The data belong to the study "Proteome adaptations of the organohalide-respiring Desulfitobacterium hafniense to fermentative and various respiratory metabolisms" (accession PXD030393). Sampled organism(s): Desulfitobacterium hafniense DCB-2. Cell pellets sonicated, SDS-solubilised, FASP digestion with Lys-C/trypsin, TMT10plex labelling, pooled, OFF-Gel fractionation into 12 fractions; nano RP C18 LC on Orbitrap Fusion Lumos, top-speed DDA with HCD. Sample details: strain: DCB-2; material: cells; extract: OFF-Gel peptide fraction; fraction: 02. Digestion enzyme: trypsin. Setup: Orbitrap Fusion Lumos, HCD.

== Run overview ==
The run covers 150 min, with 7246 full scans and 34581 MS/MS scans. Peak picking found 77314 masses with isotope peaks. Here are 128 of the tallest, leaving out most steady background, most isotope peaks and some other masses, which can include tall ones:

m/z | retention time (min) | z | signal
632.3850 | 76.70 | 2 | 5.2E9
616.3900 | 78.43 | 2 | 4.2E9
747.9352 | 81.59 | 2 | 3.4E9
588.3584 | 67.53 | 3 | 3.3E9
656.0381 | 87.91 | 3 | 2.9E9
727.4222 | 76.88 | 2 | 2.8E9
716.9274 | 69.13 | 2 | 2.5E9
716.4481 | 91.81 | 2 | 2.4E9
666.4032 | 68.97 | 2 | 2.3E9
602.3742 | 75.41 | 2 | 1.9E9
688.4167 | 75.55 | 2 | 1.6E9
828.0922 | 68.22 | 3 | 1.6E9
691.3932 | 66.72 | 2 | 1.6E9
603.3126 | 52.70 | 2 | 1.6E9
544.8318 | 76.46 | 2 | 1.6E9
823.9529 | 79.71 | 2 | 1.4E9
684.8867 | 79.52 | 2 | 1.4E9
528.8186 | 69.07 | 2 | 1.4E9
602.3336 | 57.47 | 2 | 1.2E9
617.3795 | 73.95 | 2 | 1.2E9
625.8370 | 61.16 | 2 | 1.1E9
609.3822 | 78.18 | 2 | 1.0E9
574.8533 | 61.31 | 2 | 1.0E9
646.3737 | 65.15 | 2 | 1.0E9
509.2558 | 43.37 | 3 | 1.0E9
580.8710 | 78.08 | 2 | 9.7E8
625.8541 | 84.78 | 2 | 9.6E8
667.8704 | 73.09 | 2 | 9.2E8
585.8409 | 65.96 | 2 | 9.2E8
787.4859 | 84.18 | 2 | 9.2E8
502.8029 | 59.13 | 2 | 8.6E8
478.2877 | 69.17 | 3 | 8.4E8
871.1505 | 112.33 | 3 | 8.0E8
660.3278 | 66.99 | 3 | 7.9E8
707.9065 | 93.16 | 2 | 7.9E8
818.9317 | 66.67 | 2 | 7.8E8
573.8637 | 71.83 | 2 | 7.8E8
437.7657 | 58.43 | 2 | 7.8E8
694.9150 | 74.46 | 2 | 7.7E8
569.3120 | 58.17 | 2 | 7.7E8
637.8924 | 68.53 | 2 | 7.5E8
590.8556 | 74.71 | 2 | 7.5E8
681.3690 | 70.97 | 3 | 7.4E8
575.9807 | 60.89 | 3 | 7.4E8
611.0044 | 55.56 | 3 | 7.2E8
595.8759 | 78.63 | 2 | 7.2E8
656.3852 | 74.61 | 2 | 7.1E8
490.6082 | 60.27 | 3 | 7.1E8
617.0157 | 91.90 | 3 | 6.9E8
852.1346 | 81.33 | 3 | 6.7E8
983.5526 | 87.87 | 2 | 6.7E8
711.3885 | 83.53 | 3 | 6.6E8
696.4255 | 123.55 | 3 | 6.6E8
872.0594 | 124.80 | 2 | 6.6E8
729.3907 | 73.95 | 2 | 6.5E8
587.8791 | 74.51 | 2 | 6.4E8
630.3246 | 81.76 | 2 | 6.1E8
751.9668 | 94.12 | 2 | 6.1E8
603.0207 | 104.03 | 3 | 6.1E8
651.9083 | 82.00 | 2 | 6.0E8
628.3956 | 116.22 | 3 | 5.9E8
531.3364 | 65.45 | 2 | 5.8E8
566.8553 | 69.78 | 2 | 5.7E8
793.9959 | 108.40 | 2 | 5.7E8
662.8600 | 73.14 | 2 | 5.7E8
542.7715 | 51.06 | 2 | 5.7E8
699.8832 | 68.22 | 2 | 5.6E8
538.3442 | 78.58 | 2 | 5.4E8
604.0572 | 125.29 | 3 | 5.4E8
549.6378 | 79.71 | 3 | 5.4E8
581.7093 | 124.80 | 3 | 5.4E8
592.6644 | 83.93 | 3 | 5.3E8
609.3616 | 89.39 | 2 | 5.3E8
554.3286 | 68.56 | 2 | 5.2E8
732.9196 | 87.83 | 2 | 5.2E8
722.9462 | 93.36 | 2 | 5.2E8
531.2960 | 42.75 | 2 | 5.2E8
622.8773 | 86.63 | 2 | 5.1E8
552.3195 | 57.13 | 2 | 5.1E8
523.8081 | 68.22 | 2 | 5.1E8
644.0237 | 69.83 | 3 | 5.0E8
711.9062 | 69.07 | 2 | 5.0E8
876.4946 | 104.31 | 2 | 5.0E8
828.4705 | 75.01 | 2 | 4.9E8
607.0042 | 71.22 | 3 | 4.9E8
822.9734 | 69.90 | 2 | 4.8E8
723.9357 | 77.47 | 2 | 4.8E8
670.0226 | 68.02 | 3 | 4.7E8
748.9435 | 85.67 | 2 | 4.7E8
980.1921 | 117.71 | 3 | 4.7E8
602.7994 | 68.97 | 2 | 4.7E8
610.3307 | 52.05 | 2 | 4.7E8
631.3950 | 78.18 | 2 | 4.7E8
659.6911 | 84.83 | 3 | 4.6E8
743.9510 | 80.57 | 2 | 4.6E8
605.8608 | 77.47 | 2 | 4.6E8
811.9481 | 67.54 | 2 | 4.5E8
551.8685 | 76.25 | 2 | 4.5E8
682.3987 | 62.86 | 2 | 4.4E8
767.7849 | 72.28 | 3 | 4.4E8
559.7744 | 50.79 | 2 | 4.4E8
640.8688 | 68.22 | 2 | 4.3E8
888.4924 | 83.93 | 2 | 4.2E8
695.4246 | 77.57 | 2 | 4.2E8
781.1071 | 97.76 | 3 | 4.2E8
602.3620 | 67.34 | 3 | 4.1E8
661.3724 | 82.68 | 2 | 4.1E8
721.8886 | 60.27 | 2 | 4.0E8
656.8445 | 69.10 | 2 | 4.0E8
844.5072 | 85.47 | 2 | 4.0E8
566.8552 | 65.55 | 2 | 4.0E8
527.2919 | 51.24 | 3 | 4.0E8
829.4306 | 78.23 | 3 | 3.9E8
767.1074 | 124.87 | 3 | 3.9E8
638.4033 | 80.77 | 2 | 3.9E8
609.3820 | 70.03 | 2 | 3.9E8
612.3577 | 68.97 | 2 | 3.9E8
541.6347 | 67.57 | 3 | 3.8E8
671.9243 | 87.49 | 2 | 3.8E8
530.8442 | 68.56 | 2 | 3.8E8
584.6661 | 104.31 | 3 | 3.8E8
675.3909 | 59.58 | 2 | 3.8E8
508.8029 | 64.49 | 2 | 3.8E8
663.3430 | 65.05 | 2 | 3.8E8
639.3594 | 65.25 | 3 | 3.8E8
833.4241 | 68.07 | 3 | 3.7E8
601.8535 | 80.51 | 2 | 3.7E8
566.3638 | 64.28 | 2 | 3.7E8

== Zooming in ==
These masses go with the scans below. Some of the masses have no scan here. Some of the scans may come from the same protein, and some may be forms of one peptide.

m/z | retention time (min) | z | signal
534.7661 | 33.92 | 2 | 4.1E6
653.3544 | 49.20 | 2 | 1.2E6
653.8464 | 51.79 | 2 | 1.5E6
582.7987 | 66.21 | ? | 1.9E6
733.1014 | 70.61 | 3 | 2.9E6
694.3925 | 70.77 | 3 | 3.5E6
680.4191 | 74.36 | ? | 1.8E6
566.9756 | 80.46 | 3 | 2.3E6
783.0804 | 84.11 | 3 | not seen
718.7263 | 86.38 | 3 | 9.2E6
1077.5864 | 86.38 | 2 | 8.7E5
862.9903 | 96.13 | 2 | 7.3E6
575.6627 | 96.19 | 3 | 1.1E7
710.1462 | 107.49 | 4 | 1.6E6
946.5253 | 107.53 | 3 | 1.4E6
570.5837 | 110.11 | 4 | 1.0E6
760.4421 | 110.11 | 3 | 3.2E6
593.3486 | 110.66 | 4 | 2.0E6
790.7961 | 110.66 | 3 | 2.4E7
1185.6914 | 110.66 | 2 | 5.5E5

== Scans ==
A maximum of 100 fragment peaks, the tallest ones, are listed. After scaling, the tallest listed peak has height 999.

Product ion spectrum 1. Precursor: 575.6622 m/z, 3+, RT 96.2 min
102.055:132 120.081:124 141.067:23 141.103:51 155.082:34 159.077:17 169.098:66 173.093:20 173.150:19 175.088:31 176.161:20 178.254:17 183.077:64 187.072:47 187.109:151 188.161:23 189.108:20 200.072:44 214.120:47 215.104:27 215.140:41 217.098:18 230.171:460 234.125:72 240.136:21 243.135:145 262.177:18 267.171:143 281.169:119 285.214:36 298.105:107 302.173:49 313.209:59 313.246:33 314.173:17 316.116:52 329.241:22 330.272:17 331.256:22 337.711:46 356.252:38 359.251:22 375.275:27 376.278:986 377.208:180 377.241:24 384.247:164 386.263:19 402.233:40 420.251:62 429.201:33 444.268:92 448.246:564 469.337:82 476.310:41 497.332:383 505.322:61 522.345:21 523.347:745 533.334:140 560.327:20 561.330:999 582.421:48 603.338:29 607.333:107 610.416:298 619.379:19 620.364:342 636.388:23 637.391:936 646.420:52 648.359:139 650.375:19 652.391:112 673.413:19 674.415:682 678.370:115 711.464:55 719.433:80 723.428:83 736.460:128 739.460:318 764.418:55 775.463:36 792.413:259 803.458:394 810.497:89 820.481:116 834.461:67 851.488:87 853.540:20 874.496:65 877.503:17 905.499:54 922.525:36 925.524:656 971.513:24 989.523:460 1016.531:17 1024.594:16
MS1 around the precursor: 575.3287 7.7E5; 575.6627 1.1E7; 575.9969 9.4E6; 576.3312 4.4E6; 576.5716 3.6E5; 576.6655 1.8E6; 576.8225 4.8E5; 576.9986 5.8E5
Peaks accounted for: 376.278 is y1, 523.347 is y2, 262.177 is y2²⁺, 637.391 is y3, 736.460 is y4, 851.488 is y5, 922.525 is y6, 377.208 is b1, 448.246 is b2, 561.330 is b3, 674.415 is b4, 803.458 is b5, 874.496 is b6, 989.523 is b7, 359.251 is y1-NH3, 619.379 is y3-H2O, 620.364 is y3-NH3, 719.433 is y4-NH3, 834.461 is y5-NH3, 905.499 is y6-NH3, 384.247 is b2-CH4SO, 497.332 is b3-CH4SO, 610.416 is b4-CH4SO, 739.460 is b5-CH4SO, 810.497 is b6-CH4SO, 925.524 is b7-CH4SO, 971.513 is b7-H2O, 1024.594 is b8-CH4SO, 420.251 is a2, 533.334 is a3, 646.420 is a4, 775.463 is a5, 159.077 is internal-AD-CO, 187.072 is internal-AD, 187.109 is internal-DV-CO, 214.120 is internal-VN, 215.104 is internal-DV, 215.140 is internal-LE-CO, 243.135 is internal-LE, 298.105 is internal-EAD-H2O, 314.173 is internal-LEA, 316.116 is internal-EAD, 429.201 is internal-LEAD, 102.055 is imm(E), 120.081 is imm(F), 230.171 is tag ion
Proposed peptide: (tmt)-M(ox)ALLEADVNFK(tmt)
Estimated probability: 99%

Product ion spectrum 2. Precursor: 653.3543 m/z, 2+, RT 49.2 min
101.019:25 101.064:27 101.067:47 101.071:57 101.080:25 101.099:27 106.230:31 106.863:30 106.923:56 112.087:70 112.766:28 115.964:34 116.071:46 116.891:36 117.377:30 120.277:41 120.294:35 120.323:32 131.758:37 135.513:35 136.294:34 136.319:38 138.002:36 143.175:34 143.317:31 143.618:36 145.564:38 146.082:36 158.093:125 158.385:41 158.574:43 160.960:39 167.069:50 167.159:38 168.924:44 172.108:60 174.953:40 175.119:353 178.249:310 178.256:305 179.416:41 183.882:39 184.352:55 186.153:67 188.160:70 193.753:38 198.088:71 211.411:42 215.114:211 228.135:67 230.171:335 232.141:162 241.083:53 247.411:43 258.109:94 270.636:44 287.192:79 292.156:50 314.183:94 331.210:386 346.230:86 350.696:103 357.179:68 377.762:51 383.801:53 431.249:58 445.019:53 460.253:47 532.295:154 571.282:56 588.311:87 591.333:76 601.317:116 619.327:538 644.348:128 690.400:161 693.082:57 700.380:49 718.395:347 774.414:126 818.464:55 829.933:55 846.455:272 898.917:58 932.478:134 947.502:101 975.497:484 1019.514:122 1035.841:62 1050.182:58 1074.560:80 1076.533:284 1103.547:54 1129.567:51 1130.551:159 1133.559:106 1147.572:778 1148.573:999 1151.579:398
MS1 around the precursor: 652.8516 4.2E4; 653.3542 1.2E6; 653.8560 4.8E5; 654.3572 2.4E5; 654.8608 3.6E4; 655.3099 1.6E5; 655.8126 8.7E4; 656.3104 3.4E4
Peaks accounted for: 175.119 is y1, 232.141 is y2, 331.210 is y3, 460.253 is y4, 588.311 is y5, 774.414 is y7, 932.478 is y9, 1019.514 is y10, 287.192 is b1, 431.249 is b3, 532.295 is b4, 619.327 is b5, 718.395 is b6, 846.455 is b7, 975.497 is b8, 1074.560 is b9, 158.093 is y1-NH3, 215.114 is y2-NH3, 314.183 is y3-NH3, 571.282 is y5-NH3, 601.317 is b5-H2O, 700.380 is b6-H2O, 346.230 is a2, 591.333 is a5, 690.400 is a6, 818.464 is a7, 947.502 is a8, 644.348 is prec-H2O²⁺, 357.179 is internal-VQE, 101.071 is imm(Q), 112.087 is imm(R-NH3), 230.171 is tag ion
Proposed peptide: (tmt)-GSGTSVQEVGR
Estimated probability: 99%

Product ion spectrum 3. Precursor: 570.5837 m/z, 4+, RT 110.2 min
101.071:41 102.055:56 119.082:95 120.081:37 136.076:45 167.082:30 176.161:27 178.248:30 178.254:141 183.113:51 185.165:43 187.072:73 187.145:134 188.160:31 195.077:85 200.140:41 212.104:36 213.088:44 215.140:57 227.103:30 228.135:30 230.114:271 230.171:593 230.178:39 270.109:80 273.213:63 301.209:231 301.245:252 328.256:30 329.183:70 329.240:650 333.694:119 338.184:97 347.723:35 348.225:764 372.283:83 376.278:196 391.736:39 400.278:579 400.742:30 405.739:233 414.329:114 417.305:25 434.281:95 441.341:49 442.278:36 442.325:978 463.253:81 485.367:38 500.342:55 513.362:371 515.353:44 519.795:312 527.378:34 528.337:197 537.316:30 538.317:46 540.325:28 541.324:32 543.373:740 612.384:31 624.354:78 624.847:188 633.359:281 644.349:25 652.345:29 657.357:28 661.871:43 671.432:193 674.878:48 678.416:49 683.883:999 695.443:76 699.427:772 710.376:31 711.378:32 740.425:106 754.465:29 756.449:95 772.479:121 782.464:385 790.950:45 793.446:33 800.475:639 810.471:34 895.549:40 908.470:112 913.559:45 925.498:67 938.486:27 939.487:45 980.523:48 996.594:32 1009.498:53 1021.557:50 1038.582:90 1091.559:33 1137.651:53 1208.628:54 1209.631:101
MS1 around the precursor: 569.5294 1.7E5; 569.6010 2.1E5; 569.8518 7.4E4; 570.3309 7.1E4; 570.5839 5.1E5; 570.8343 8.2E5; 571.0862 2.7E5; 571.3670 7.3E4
Peaks accounted for: 376.278 is y1, 695.443 is y3, 348.225 is y3²⁺, 810.471 is y4, 405.739 is y4²⁺, 925.498 is y5, 463.253 is y5²⁺, 1038.582 is y6, 519.795 is y6²⁺, 1137.651 is y7, 633.359 is y8²⁺, 683.883 is y9²⁺, 740.425 is y10²⁺, 790.950 is y11²⁺, 301.209 is b1, 400.278 is b2, 513.362 is b3, 699.427 is b5, 800.475 is b6, 913.559 is b7, 515.353 is y2-NH3, 678.416 is y3-NH3, 793.446 is y4-NH3, 908.470 is y5-NH3, 1021.557 is y6-NH3, 624.354 is y8-H2O²⁺, 624.847 is y8-NH3²⁺, 674.878 is y9-H2O²⁺, 782.464 is b6-H2O, 895.549 is b7-H2O, 996.594 is b8-H2O, 273.213 is a1, 372.283 is a2, 485.367 is a3, 671.432 is a5, 772.479 is a6, 187.072 is internal-GE, 187.145 is internal-TI-CO, 200.140 is internal-QV-CO, 212.104 is internal-TQ-H2O, 215.140 is internal-TI, 228.135 is internal-QV, 230.114 is internal-TQ, 329.183 is internal-TQV, 101.071 is imm(Q), 102.055 is imm(E), 136.076 is imm(Y), 230.171 is tag ion
Proposed peptide: (tmt)-AVLGETITQVIDDYRK(tmt)
Estimated probability: 99%

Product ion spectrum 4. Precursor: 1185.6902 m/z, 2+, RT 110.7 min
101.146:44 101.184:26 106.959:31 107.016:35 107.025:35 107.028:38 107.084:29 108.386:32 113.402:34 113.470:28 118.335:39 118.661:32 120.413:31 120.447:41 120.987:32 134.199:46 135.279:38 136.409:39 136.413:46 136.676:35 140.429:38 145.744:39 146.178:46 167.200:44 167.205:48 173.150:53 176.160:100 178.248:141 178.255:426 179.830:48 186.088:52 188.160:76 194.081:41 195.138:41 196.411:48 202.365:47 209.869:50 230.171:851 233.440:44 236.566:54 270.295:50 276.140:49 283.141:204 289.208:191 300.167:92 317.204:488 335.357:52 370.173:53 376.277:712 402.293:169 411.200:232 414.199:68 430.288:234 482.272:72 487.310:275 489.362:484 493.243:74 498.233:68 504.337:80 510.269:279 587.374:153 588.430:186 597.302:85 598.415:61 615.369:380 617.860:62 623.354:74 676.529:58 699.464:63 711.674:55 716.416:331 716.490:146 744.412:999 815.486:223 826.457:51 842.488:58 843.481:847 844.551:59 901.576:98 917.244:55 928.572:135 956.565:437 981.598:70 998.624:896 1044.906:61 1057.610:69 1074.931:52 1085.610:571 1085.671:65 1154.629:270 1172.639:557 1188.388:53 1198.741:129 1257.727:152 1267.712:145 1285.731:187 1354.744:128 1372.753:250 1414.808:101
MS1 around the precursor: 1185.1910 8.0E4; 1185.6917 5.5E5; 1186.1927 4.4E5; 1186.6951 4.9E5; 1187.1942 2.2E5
Peaks accounted for: 376.277 is y1, 489.362 is y2, 588.430 is y3, 716.490 is y4, 844.551 is y5, 901.576 is y6, 998.624 is y7, 1198.741 is y9, 1414.808 is y11, 317.204 is b1, 430.288 is b2, 487.310 is b3, 615.369 is b4, 744.412 is b5, 843.481 is b6, 956.565 is b7, 1085.610 is b8, 1172.639 is b9, 1285.731 is b10, 1372.753 is b11, 699.464 is y4-NH3, 981.598 is y7-NH3, 826.457 is b6-NH3, 1154.629 is b9-H2O, 1267.712 is b10-H2O, 1354.744 is b11-H2O, 289.208 is a1, 402.293 is a2, 587.374 is a4, 716.416 is a5, 815.486 is a6, 928.572 is a7, 1057.610 is a8, 1257.727 is a10, 186.088 is internal-GQ, 283.141 is internal-PGQ, 370.173 is internal-SPGQ, 411.200 is internal-PGQQ, 414.199 is internal-GQEV, 510.269 is internal-PGQQV, 623.354 is internal-PGQQVI, 230.171 is tag ion
Proposed peptide: (tmt)-SIGQEVLESLSPGQQVIK(tmt)
Estimated probability: 99%

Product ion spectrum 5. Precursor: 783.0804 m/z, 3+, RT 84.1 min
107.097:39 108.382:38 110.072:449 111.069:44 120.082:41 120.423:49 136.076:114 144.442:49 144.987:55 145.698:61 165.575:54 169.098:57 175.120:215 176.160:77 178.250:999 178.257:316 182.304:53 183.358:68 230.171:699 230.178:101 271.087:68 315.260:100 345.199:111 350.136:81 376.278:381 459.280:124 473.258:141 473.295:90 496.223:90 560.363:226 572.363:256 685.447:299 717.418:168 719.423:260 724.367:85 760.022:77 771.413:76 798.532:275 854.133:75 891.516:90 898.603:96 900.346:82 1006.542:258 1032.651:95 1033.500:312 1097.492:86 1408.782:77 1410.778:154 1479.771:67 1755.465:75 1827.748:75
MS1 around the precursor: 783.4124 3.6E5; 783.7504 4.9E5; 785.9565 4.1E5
Peaks accounted for: 175.120 is y1, 724.367 is y6, 1097.492 is y9, 459.280 is b2, 572.363 is b3, 685.447 is b4, 798.532 is b5, 1033.500 is y9-CH4SO, 350.136 is internal-YAD, 110.072 is imm(H), 136.076 is imm(Y), 230.171 is tag ion
Proposed peptide: (tmt)-QTIILVTHDPEM(ox)TVYADR
Estimated probability: 90%

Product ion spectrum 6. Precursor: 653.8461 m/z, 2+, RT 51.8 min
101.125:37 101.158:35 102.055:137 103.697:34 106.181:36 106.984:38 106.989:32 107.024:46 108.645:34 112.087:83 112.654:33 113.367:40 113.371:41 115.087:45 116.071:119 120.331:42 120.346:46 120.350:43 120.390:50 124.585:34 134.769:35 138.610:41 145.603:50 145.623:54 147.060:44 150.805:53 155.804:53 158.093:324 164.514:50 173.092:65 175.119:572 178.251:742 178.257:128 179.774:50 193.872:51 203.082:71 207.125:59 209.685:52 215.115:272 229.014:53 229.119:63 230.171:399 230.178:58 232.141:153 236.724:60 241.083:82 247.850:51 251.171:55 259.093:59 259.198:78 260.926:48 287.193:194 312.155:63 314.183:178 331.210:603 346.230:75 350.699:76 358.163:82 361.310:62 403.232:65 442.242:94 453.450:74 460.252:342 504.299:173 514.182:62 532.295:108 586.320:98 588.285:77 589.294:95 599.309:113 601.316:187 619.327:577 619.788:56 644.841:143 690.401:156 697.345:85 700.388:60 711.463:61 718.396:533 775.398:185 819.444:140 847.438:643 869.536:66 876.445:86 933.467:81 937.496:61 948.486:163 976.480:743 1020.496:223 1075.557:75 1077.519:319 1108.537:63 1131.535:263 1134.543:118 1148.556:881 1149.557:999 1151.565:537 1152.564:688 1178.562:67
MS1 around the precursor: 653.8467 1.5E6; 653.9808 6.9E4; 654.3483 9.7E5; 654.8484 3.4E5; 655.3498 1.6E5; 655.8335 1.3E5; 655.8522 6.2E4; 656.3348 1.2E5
Relative to scan 2, the neutral mass is about 0.98 Da heavier. The peaks in common include scan 2's b1, b4, b5, b6, y1, y2, y3 and y4. Moved by the same mass: that scan's b7 to 847.438, b8 to 976.480, b9 to 1075.557, y5 to 589.294, y7 to 775.398.
Peaks accounted for: 175.119 is y1, 232.141 is y2, 331.210 is y3, 460.252 is y4, 589.294 is y5, 775.398 is y7, 876.445 is y8, 933.467 is y9, 1020.496 is y10, 287.193 is b1, 532.295 is b4, 619.327 is b5, 718.396 is b6, 847.438 is b7, 976.480 is b8, 1075.557 is b9, 158.093 is y1-NH3, 215.115 is y2-NH3, 314.183 is y3-NH3, 442.242 is y4-H2O, 601.316 is b5-H2O, 700.388 is b6-H2O, 259.198 is a1, 346.230 is a2, 504.299 is a4, 690.401 is a6, 819.444 is a7, 948.486 is a8, 644.841 is prec-H2O²⁺, 229.119 is internal-VQ(deam), 241.083 is internal-Q(deam)E-H2O, 259.093 is internal-Q(deam)E, 358.163 is internal-VQ(deam)E, 102.055 is imm(E), 112.087 is imm(R-NH3), 230.171 is tag ion
Proposed peptide: (tmt)-GSGTSVQ(deam)EVGR
Estimated probability: 99%

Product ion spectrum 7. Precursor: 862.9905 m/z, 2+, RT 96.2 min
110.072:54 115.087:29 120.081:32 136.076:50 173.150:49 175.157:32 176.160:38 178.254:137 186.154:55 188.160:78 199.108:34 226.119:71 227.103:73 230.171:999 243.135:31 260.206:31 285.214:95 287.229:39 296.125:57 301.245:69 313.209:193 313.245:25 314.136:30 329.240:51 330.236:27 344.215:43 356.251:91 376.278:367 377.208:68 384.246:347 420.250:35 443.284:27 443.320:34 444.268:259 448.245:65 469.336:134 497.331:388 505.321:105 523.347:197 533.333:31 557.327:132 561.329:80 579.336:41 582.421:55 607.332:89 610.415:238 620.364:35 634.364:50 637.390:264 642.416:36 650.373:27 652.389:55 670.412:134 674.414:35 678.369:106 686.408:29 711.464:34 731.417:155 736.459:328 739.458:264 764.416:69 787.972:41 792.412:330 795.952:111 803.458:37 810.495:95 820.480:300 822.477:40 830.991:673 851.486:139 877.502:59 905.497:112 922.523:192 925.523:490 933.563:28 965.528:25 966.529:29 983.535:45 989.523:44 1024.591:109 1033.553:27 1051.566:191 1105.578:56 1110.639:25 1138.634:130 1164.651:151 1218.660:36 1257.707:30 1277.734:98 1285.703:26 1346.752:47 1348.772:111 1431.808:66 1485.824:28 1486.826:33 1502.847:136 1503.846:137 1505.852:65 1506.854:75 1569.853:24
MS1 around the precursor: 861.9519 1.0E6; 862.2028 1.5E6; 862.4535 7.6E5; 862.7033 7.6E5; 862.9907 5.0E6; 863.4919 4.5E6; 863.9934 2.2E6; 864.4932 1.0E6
Same neutral mass as scan 1, in a different charge state and at about the same time. The peaks in common include scan 1's b5, b7, y1, y2, y3, y4, y5 and y6.
Peaks accounted for: 376.278 is y1, 523.347 is y2, 637.390 is y3, 736.459 is y4, 851.486 is y5, 922.523 is y6, 1051.566 is y7, 1164.651 is y8, 1277.734 is y9, 1348.772 is y10, 377.208 is b1, 448.245 is b2, 561.329 is b3, 674.414 is b4, 803.458 is b5, 989.523 is b7, 620.364 is y3-NH3, 905.497 is y6-NH3, 1033.553 is y7-H2O, 384.246 is b2-CH4SO, 497.331 is b3-CH4SO, 610.415 is b4-CH4SO, 739.458 is b5-CH4SO, 810.495 is b6-CH4SO, 925.523 is b7-CH4SO, 1024.591 is b8-CH4SO, 1138.634 is b9-CH4SO, 1285.703 is b10-CH4SO, 420.250 is a2, 533.333 is a3, 830.991 is prec-CH4SO²⁺, 120.081 is imm(F), 230.171 is tag ion
Proposed peptide: (tmt)-M(ox)ALLEADVNFK(tmt)
Estimated probability: 99%

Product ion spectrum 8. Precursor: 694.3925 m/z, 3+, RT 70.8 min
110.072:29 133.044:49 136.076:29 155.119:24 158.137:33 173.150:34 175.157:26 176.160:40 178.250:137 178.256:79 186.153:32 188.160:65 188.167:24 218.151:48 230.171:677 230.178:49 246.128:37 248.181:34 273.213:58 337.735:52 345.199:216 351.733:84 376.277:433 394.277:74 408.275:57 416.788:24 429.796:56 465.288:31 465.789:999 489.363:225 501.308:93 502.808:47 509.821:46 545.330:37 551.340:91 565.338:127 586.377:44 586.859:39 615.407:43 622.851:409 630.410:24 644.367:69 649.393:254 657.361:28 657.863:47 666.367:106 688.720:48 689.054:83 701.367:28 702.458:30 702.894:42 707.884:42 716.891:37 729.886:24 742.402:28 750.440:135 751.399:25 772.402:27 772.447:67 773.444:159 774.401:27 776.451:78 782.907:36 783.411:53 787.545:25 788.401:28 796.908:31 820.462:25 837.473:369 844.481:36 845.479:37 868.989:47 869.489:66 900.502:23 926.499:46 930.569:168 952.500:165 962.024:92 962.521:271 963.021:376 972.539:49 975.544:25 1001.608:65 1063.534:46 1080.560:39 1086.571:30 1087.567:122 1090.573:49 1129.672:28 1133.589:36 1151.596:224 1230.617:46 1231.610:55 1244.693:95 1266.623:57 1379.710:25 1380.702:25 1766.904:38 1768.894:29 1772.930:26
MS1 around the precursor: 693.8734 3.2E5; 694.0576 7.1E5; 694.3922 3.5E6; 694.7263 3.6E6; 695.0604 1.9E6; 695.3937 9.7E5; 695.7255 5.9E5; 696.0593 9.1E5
Peaks accounted for: 376.277 is y1, 489.363 is y2, 649.393 is y3, 750.440 is y4, 837.473 is y5, 952.500 is y6, 1080.560 is y7, 1151.596 is y8, 1266.623 is y9, 1379.710 is y10, 868.989 is y11²⁺, 345.199 is b1, 702.458 is b2, 351.733 is b2²⁺, 408.275 is b3²⁺, 930.569 is b4, 465.789 is b4²⁺, 1001.608 is b5, 501.308 is b5²⁺, 1129.672 is b6, 565.338 is b6²⁺, 1244.693 is b7, 622.851 is b7²⁺, 666.367 is b8²⁺, 716.891 is b9²⁺, 796.908 is b10²⁺, 1063.534 is y7-NH3, 1133.589 is y8-H2O, 657.361 is b8-H2O²⁺, 707.884 is b9-H2O²⁺, 787.545 is a3, 688.720 is prec-NH3³⁺, 586.377 is internal-K(tmt)LD, 133.044 is imm(C(cam)), 230.171 is tag ion, 689.054 is prec-NH3³⁺ M+1, 869.489 is y11²⁺ M+1, 1380.702 is y10 M+1
Proposed peptide: (tmt)-DK(tmt)LDAQDSTC(cam)LK(tmt)
Estimated probability: 99%

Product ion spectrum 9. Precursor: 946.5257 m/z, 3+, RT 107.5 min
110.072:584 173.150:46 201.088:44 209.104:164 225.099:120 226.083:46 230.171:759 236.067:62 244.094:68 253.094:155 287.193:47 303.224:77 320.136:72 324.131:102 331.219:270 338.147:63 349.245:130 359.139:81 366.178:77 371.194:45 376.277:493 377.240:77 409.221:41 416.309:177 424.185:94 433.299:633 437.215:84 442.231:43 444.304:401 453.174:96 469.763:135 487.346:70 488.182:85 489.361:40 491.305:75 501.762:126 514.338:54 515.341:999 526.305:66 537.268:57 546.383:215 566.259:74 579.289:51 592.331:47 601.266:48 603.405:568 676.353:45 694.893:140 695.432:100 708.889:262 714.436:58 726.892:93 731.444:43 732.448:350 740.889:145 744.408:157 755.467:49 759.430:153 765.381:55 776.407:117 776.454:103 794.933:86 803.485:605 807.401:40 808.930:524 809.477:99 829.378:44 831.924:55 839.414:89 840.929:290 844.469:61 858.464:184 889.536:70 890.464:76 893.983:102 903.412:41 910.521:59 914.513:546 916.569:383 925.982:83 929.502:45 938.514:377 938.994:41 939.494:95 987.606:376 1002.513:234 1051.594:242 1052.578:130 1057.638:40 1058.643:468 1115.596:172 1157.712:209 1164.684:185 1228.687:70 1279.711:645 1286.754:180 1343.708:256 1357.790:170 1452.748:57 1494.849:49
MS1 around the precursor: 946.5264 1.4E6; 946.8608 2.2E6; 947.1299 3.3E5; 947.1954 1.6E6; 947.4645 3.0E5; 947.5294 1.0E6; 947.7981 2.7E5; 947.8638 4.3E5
Peaks accounted for: 376.277 is y1, 433.299 is y2, 546.383 is y3, 603.405 is y4, 732.448 is y5, 803.485 is y6, 916.569 is y7, 987.606 is y8, 1058.643 is y9, 1157.712 is y10, 1286.754 is y11, 1357.790 is y12, 1494.849 is y13, 331.219 is b1, 444.304 is b2, 515.341 is b3, 759.430 is b5, 1002.513 is b7, 1115.596 is b8, 1228.687 is b9, 1343.708 is b10, 740.889 is b11²⁺, 776.407 is b12²⁺, 840.929 is b13²⁺, 890.464 is b14²⁺, 925.982 is b15²⁺, 714.436 is y5-H2O, 695.432 is b5-CH4SO, 809.477 is b6-CH4SO, 938.514 is b7-CH4SO, 1164.684 is b9-CH4SO, 1279.711 is b10-CH4SO, 831.924 is b13-H2O²⁺, 303.224 is a1, 416.309 is a2, 487.346 is a3, 201.088 is internal-AE, 209.104 is internal-HA, 225.099 is internal-DH-CO, 226.083 is internal-NE-H2O, 244.094 is internal-NE, 253.094 is internal-DH, 320.136 is internal-HAE-H2O, 324.131 is internal-DHA, 338.147 is internal-HAE, 359.139 is internal-PM(ox)N, 366.178 is internal-LDH, 371.194 is internal-AEVA, 437.215 is internal-LDHA, 453.174 is internal-DHAE, 488.182 is internal-PM(ox)NE, 601.266 is internal-PM(ox)NEI, 110.072 is imm(H), 230.171 is tag ion
Proposed peptide: (tmt)-TIAPM(ox)NEILDHAEVAALAEGIGK(tmt)
Estimated probability: 99%

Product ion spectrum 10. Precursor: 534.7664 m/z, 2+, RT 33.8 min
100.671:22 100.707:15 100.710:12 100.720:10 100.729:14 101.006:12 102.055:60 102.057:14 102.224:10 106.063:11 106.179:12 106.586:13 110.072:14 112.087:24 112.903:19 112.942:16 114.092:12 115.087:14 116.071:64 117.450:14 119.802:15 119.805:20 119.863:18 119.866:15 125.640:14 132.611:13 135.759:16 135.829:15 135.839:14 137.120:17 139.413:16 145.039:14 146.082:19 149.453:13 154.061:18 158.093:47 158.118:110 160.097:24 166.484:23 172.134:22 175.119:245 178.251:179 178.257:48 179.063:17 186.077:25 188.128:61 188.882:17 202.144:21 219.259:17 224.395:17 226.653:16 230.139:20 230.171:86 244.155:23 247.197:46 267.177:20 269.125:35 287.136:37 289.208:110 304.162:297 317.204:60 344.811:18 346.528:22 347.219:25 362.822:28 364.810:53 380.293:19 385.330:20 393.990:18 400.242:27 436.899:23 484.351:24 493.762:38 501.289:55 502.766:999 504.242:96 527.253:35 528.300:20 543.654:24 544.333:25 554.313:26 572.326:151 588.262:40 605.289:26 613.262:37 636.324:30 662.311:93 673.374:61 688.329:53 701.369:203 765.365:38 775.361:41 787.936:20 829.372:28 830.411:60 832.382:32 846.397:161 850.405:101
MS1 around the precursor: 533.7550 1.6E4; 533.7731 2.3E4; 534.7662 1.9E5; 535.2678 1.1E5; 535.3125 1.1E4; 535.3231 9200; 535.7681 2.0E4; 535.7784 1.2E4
Peaks accounted for: 175.119 is y1, 304.162 is y2, 504.242 is y4, 605.289 is y5, 317.204 is b1, 636.324 is b4, 765.365 is b5, 158.093 is y1-NH3, 287.136 is y2-NH3, 588.262 is y5-NH3, 688.329 is y6-CH4SO, 400.242 is b2-CH4SO, 501.289 is b3-CH4SO, 572.326 is b4-CH4SO, 701.369 is b5-CH4SO, 830.411 is b6-CH4SO, 289.208 is a1, 502.766 is prec-CH4SO²⁺, 102.055 is imm(E), 112.087 is imm(R-NH3), 230.171 is tag ion
Proposed peptide: (tmt)-SM(ox)TAEER
Estimated probability: 99%

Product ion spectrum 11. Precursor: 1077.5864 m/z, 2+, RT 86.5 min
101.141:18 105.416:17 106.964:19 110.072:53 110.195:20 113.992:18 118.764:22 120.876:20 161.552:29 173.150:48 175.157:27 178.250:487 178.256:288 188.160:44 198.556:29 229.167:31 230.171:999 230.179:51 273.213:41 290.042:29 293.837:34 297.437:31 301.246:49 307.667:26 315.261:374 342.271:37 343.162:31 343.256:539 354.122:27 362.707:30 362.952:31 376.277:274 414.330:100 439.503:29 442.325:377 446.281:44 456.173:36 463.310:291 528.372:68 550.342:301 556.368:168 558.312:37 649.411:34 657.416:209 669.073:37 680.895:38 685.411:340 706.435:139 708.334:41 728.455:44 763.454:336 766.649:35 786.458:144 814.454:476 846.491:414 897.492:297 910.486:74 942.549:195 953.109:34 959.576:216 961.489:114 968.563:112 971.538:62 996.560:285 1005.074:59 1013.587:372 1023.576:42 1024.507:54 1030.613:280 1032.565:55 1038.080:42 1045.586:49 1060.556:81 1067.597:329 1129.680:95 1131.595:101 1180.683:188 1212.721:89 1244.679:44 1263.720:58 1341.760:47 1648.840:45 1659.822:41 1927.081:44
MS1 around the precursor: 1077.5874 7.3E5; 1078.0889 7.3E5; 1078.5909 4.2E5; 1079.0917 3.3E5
Peaks accounted for: 376.277 is y1, 463.310 is y2, 550.342 is y3, 649.411 is y4, 706.435 is y5, 763.454 is y6, 910.486 is y7, 1023.576 is y8, 343.256 is b1, 442.325 is b2, 556.368 is b3, 685.411 is b4, 814.454 is b5, 961.489 is b6, 1060.556 is b7, 1131.595 is b8, 1244.679 is b9, 446.281 is y2-NH3, 846.491 is y7-CH4SO, 959.576 is y8-CH4SO, 1030.613 is y9-CH4SO, 1129.680 is y10-CH4SO, 1648.840 is y14-CH4SO, 897.492 is b6-CH4SO, 996.560 is b7-CH4SO, 1067.597 is b8-CH4SO, 1180.683 is b9-CH4SO, 315.261 is a1, 414.330 is a2, 528.372 is a3, 657.416 is a4, 786.458 is a5, 1032.565 is a7, 1045.586 is prec-CH4SO²⁺, 343.162 is internal-VNE, 230.171 is tag ion
Proposed peptide: (tmt)-IVNEEM(ox)VALM(ox)GGVSSK(tmt)
Estimated probability: 99%

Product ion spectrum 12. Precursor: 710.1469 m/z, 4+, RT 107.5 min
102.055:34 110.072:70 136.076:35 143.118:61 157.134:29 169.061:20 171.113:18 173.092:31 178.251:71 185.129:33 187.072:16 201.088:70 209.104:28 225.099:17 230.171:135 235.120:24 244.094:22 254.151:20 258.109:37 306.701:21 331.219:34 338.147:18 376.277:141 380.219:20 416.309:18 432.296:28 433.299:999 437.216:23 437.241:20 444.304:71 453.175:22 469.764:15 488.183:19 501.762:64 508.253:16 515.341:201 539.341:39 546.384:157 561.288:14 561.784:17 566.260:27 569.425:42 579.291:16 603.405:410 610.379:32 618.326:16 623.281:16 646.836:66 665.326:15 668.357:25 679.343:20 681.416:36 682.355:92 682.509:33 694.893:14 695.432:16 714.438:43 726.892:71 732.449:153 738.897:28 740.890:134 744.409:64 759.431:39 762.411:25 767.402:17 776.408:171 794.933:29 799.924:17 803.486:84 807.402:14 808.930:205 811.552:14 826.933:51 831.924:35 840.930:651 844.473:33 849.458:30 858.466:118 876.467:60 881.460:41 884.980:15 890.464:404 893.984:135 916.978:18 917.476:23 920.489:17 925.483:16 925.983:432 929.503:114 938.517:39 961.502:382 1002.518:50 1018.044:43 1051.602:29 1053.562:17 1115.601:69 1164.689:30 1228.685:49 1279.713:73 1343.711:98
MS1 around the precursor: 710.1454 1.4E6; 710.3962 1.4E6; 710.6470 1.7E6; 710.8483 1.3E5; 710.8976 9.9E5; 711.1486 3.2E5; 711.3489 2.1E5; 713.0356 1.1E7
Same neutral mass as scan 9, in a different charge state and at about the same time. Shared peaks include that scan's b14²⁺, b15²⁺, y1, y2, y3, y4, y5 and y6.
Peaks accounted for: 376.277 is y1, 433.299 is y2, 546.384 is y3, 603.405 is y4, 732.449 is y5, 803.486 is y6, 331.219 is b1, 444.304 is b2, 515.341 is b3, 759.431 is b5, 1002.518 is b7, 1115.601 is b8, 1228.685 is b9, 1343.711 is b10, 740.890 is b11²⁺, 776.408 is b12²⁺, 840.930 is b13²⁺, 890.464 is b14²⁺, 925.983 is b15²⁺, 961.502 is b16²⁺, 1018.044 is b17²⁺, 1053.562 is b18²⁺, 714.438 is y5-H2O, 695.432 is b5-CH4SO, 938.517 is b7-CH4SO, 1051.602 is b8-CH4SO, 1164.689 is b9-CH4SO, 1279.713 is b10-CH4SO, 767.402 is b12-H2O²⁺, 831.924 is b13-H2O²⁺, 881.460 is b14-H2O²⁺, 916.978 is b15-H2O²⁺, 917.476 is b15-NH3²⁺, 416.309 is a2, 143.118 is internal-VA-CO, 157.134 is internal-IA-CO, 169.061 is internal-EG-H2O, 171.113 is internal-VA, 173.092 is internal-AE-CO, 185.129 is internal-IA, 187.072 is internal-EG, 201.088 is internal-AE, 209.104 is internal-HA, 244.094 is internal-NE, 258.109 is internal-AEG, 338.147 is internal-HAE, 437.216 is internal-LDHA, 453.175 is internal-DHAE, 488.183 is internal-PM(ox)NE, 102.055 is imm(E), 110.072 is imm(H), 230.171 is tag ion
Proposed peptide: (tmt)-TIAPM(ox)NEILDHAEVAALAEGIGK(tmt)
Estimated probability: 99%

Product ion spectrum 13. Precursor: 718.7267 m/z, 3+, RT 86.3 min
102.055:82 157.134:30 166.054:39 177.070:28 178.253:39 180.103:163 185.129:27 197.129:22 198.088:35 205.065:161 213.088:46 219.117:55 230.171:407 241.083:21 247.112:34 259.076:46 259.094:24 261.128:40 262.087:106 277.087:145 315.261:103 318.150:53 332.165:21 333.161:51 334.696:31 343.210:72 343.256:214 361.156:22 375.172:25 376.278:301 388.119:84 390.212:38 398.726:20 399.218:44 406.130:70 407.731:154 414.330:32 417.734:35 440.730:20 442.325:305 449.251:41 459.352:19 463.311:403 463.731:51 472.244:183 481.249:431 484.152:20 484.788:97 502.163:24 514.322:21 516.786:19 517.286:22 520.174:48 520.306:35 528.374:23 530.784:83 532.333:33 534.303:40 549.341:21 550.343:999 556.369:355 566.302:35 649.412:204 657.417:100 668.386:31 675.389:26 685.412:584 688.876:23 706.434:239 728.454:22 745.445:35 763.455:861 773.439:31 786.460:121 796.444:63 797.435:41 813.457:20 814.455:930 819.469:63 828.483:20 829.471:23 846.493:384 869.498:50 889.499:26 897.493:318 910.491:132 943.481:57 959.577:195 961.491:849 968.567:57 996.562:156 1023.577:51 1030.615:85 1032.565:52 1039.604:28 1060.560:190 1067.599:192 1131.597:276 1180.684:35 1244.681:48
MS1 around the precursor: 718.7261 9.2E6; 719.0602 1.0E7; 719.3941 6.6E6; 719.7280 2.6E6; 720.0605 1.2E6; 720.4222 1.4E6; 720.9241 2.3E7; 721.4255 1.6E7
The same neutral mass as scan 11, in a different charge state and at about the same time. Shared peaks include scan 11's y1, y2, y3, y4, y5, y6, y7 and y8.
Peaks accounted for: 376.278 is y1, 463.311 is y2, 550.343 is y3, 649.412 is y4, 706.434 is y5, 763.455 is y6, 910.491 is y7, 1023.577 is y8, 343.256 is b1, 442.325 is b2, 556.369 is b3, 685.412 is b4, 814.455 is b5, 961.491 is b6, 1060.560 is b7, 1131.597 is b8, 1244.681 is b9, 532.333 is y3-H2O, 745.445 is y6-H2O, 846.493 is y7-CH4SO, 959.577 is y8-CH4SO, 1030.615 is y9-CH4SO, 668.386 is b4-NH3, 796.444 is b5-H2O, 797.435 is b5-NH3, 897.493 is b6-CH4SO, 943.481 is b6-H2O, 996.562 is b7-CH4SO, 1067.599 is b8-CH4SO, 1180.684 is b9-CH4SO, 315.261 is a1, 414.330 is a2, 528.374 is a3, 657.417 is a4, 786.460 is a5, 1032.565 is a7, 157.134 is internal-AL-CO, 177.070 is internal-M(ox)G-CO, 185.129 is internal-AL, 205.065 is internal-M(ox)G, 219.117 is internal-M(ox)V-CO, 241.083 is internal-EE-H2O, 247.112 is internal-M(ox)V, 259.076 is internal-EM(ox)-H2O, 259.094 is internal-EE, 261.128 is internal-LM(ox), 262.087 is internal-M(ox)GG, 277.087 is internal-EM(ox), 318.150 is internal-M(ox)VA, 332.165 is internal-ALM(ox), 361.156 is internal-M(ox)GGV, 375.172 is internal-LM(ox)GG, 388.119 is internal-EEM(ox)-H2O, 406.130 is internal-EEM(ox), 520.174 is internal-NEEM(ox), 102.055 is imm(E), 230.171 is tag ion
Proposed peptide: (tmt)-IVNEEM(ox)VALM(ox)GGVSSK(tmt)
Estimated probability: 99%

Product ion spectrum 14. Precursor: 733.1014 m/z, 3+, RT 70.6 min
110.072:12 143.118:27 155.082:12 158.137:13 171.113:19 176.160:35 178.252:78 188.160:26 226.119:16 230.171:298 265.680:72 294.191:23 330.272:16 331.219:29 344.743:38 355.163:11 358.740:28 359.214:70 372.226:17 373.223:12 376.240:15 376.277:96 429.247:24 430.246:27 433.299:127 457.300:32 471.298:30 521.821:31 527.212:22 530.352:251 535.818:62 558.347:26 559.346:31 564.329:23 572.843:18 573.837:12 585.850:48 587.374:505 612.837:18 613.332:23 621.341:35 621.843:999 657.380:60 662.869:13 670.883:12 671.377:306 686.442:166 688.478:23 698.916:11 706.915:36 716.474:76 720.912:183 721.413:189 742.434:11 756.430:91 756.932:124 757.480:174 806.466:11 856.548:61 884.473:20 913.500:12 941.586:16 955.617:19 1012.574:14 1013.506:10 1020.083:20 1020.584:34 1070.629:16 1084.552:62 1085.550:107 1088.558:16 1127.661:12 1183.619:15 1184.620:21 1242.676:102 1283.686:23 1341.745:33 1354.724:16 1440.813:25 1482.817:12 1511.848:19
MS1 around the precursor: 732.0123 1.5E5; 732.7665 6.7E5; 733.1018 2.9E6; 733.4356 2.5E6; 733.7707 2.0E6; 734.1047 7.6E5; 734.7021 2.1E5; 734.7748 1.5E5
Peaks accounted for: 376.277 is y1, 433.299 is y2, 530.352 is y3, 265.680 is y3²⁺, 587.374 is y4, 294.191 is y4²⁺, 686.442 is y5, 757.480 is y6, 856.548 is y7, 955.617 is y8, 359.214 is b1, 716.474 is b2, 358.740 is b2²⁺, 941.586 is b4, 471.298 is b4²⁺, 1070.629 is b5, 535.818 is b5²⁺, 564.329 is b6²⁺, 1242.676 is b7, 621.843 is b7²⁺, 1341.745 is b8, 671.377 is b8²⁺, 1440.813 is b9, 720.912 is b9²⁺, 1511.848 is b10, 756.430 is b10²⁺, 612.837 is b7-H2O²⁺, 613.332 is b7-NH3²⁺, 662.869 is b8-NH3²⁺, 331.219 is a1, 688.478 is a2, 143.118 is internal-VA-CO, 155.082 is internal-GP, 171.113 is internal-VA, 226.119 is internal-PQ, 355.163 is internal-PQE, 527.212 is internal-PQEGD, 230.171 is tag ion, 721.413 is b9²⁺ M+1, 756.932 is b10²⁺ M+1
Proposed peptide: (tmt)-EK(tmt)PQEGDVVAVGPGK(tmt)
Estimated probability: 75%

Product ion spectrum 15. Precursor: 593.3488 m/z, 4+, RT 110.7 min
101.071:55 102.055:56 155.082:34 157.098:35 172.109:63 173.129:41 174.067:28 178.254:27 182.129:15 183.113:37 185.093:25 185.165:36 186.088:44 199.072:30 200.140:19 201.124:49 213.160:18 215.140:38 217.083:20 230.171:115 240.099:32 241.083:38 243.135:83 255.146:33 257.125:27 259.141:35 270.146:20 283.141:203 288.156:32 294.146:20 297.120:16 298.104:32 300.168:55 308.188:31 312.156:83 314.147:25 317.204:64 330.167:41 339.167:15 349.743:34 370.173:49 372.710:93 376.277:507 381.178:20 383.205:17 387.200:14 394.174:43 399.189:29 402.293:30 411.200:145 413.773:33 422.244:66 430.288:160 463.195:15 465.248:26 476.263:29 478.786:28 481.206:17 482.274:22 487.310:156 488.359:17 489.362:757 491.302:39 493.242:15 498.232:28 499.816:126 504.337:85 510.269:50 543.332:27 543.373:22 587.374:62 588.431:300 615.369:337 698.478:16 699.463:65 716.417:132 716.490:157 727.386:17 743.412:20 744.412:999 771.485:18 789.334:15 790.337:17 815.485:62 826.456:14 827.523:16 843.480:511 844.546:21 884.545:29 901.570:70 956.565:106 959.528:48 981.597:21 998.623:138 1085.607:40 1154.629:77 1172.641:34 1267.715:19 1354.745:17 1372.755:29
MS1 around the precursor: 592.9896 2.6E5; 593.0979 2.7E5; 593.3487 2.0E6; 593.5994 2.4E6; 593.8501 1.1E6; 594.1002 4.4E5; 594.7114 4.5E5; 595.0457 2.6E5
The same neutral mass as scan 4, in a different charge state and at about the same time. Recurring here: scan 4's b11, y1, y2, y3, y4, y5, y6 and y7.
Peaks accounted for: 376.277 is y1, 489.362 is y2, 588.431 is y3, 716.490 is y4, 844.546 is y5, 901.570 is y6, 998.623 is y7, 499.816 is y7²⁺, 543.332 is y8²⁺, 317.204 is b1, 430.288 is b2, 487.310 is b3, 615.369 is b4, 744.412 is b5, 843.480 is b6, 956.565 is b7, 1085.607 is b8, 1172.641 is b9, 1372.755 is b11, 698.478 is y4-H2O, 699.463 is y4-NH3, 827.523 is y5-NH3, 884.545 is y6-NH3, 981.597 is y7-NH3, 491.302 is y7-NH3²⁺, 727.386 is b5-NH3, 826.456 is b6-NH3, 1154.629 is b9-H2O, 1267.715 is b10-H2O, 1354.745 is b11-H2O, 402.293 is a2, 587.374 is a4, 716.417 is a5, 815.485 is a6, 155.082 is internal-PG, 157.098 is internal-SP-CO, 173.129 is internal-SL-CO, 183.113 is internal-SL-H2O, 185.093 is internal-SP, 185.165 is internal-VL-CO, 186.088 is internal-GQ, 199.072 is internal-ES-H2O, 201.124 is internal-SL, 213.160 is internal-VL, 215.140 is internal-LE-CO, 217.083 is internal-ES, 243.135 is internal-LE, 257.125 is internal-QQ, 270.146 is internal-SLS-H2O, 283.141 is internal-PGQ, 288.156 is internal-SLS, 312.156 is internal-LES-H2O, 314.147 is internal-GQQ, 330.167 is internal-LES, 370.173 is internal-SPGQ, 411.200 is internal-PGQQ, 510.269 is internal-PGQQV, 101.071 is imm(Q), 102.055 is imm(E), 230.171 is tag ion
Proposed peptide: (tmt)-SIGQEVLESLSPGQQVIK(tmt)
Estimated probability: 99%

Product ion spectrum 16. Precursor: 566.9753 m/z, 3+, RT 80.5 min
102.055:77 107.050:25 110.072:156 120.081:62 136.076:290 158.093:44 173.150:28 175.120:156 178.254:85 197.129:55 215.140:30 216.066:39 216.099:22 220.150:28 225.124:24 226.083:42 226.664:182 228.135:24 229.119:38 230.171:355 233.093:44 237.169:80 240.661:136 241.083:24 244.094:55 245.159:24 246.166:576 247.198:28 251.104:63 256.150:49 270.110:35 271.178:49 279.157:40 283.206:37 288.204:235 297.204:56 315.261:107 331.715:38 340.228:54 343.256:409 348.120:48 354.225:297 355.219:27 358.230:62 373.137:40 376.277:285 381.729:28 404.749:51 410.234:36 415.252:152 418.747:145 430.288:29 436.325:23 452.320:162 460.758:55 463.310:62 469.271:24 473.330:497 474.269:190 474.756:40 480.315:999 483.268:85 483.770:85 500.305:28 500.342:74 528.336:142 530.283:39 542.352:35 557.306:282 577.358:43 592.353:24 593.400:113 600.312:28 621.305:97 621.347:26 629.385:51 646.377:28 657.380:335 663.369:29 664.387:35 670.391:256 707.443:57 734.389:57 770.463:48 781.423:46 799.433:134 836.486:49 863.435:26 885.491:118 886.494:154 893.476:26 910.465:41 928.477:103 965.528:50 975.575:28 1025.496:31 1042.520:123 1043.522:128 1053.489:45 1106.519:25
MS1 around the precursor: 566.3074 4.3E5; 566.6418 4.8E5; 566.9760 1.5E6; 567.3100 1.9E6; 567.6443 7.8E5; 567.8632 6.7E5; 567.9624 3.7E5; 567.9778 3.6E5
Peaks accounted for: 175.120 is y1, 288.204 is y2, 474.269 is y4, 621.305 is y5, 734.389 is y6, 863.435 is y7, 1106.519 is y9, 343.256 is b1, 480.315 is b2, 240.661 is b2²⁺, 593.400 is b3, 297.204 is b3²⁺, 707.443 is b4, 354.225 is b4²⁺, 836.486 is b5, 418.747 is b5²⁺, 965.528 is b6, 483.268 is b6²⁺, 158.093 is y1-NH3, 271.178 is y2-NH3, 557.306 is y5-CH4SO, 670.391 is y6-CH4SO, 799.433 is y7-CH4SO, 928.477 is y8-CH4SO, 1042.520 is y9-CH4SO, 410.234 is b5-NH3²⁺, 474.756 is b6-NH3²⁺, 315.261 is a1, 452.320 is a2, 373.137 is internal-NEE, 102.055 is imm(E), 110.072 is imm(H), 230.171 is tag ion, 483.770 is b6²⁺ M+1, 1043.522 is y9-CH4SO M+1
Proposed peptide: (tmt)-LHINEELM(ox)GELR
Estimated probability: 99%

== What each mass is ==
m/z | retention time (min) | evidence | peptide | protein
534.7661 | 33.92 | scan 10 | (tmt)-SM(ox)TAEER | ffh
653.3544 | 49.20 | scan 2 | (tmt)-GSGTSVQEVGR | ffh
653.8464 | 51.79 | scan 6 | (tmt)-GSGTSVQ(deam)EVGR | ffh
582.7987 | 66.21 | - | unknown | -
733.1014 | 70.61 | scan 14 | (tmt)-EK(tmt)PQEGDVVAVGPGK(tmt) (uncertain) | -
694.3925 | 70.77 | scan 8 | (tmt)-DK(tmt)LDAQDSTC(cam)LK(tmt) | selA
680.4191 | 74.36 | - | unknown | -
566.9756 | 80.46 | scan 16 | (tmt)-LHINEELM(ox)GELR | ffh
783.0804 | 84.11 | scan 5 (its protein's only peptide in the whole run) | (tmt)-QTIILVTHDPEM(ox)TVYADR | ABC transporter related (B8FU10) (rests on one peptide)
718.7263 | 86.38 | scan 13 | (tmt)-IVNEEM(ox)VALM(ox)GGVSSK(tmt) | ffh
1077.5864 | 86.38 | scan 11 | (tmt)-IVNEEM(ox)VALM(ox)GGVSSK(tmt) | ffh
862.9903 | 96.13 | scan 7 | (tmt)-M(ox)ALLEADVNFK(tmt) | ffh
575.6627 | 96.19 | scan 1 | (tmt)-M(ox)ALLEADVNFK(tmt) | ffh
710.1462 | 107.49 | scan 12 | (tmt)-TIAPM(ox)NEILDHAEVAALAEGIGK(tmt) | selA
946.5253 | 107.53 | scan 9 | (tmt)-TIAPM(ox)NEILDHAEVAALAEGIGK(tmt) | selA
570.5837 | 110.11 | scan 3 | (tmt)-AVLGETITQVIDDYRK(tmt) | selA
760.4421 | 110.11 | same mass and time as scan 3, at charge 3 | (tmt)-AVLGETITQVIDDYRK(tmt) | selA
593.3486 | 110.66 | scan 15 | (tmt)-SIGQEVLESLSPGQQVIK(tmt) | ffh
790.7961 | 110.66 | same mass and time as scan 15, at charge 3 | (tmt)-SIGQEVLESLSPGQQVIK(tmt) | ffh
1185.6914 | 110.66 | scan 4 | (tmt)-SIGQEVLESLSPGQQVIK(tmt) | ffh

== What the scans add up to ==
- Scans 1, 2, 4, 6, 7, 10, 11, 13, 15 and 16: 6 peptides of Signal recognition particle protein (ffh, B8FRL7). These scans cover residues 36-46, 59-92, 193-204, 377-383 and 400-410 of its 453 residues.
- Scans 3, 8, 9 and 12: 3 peptides of L-seryl-tRNA(Sec) selenium transferase (selA, B8FUK2). These scans cover residues 13-51 and 81-92 of its 476 residues.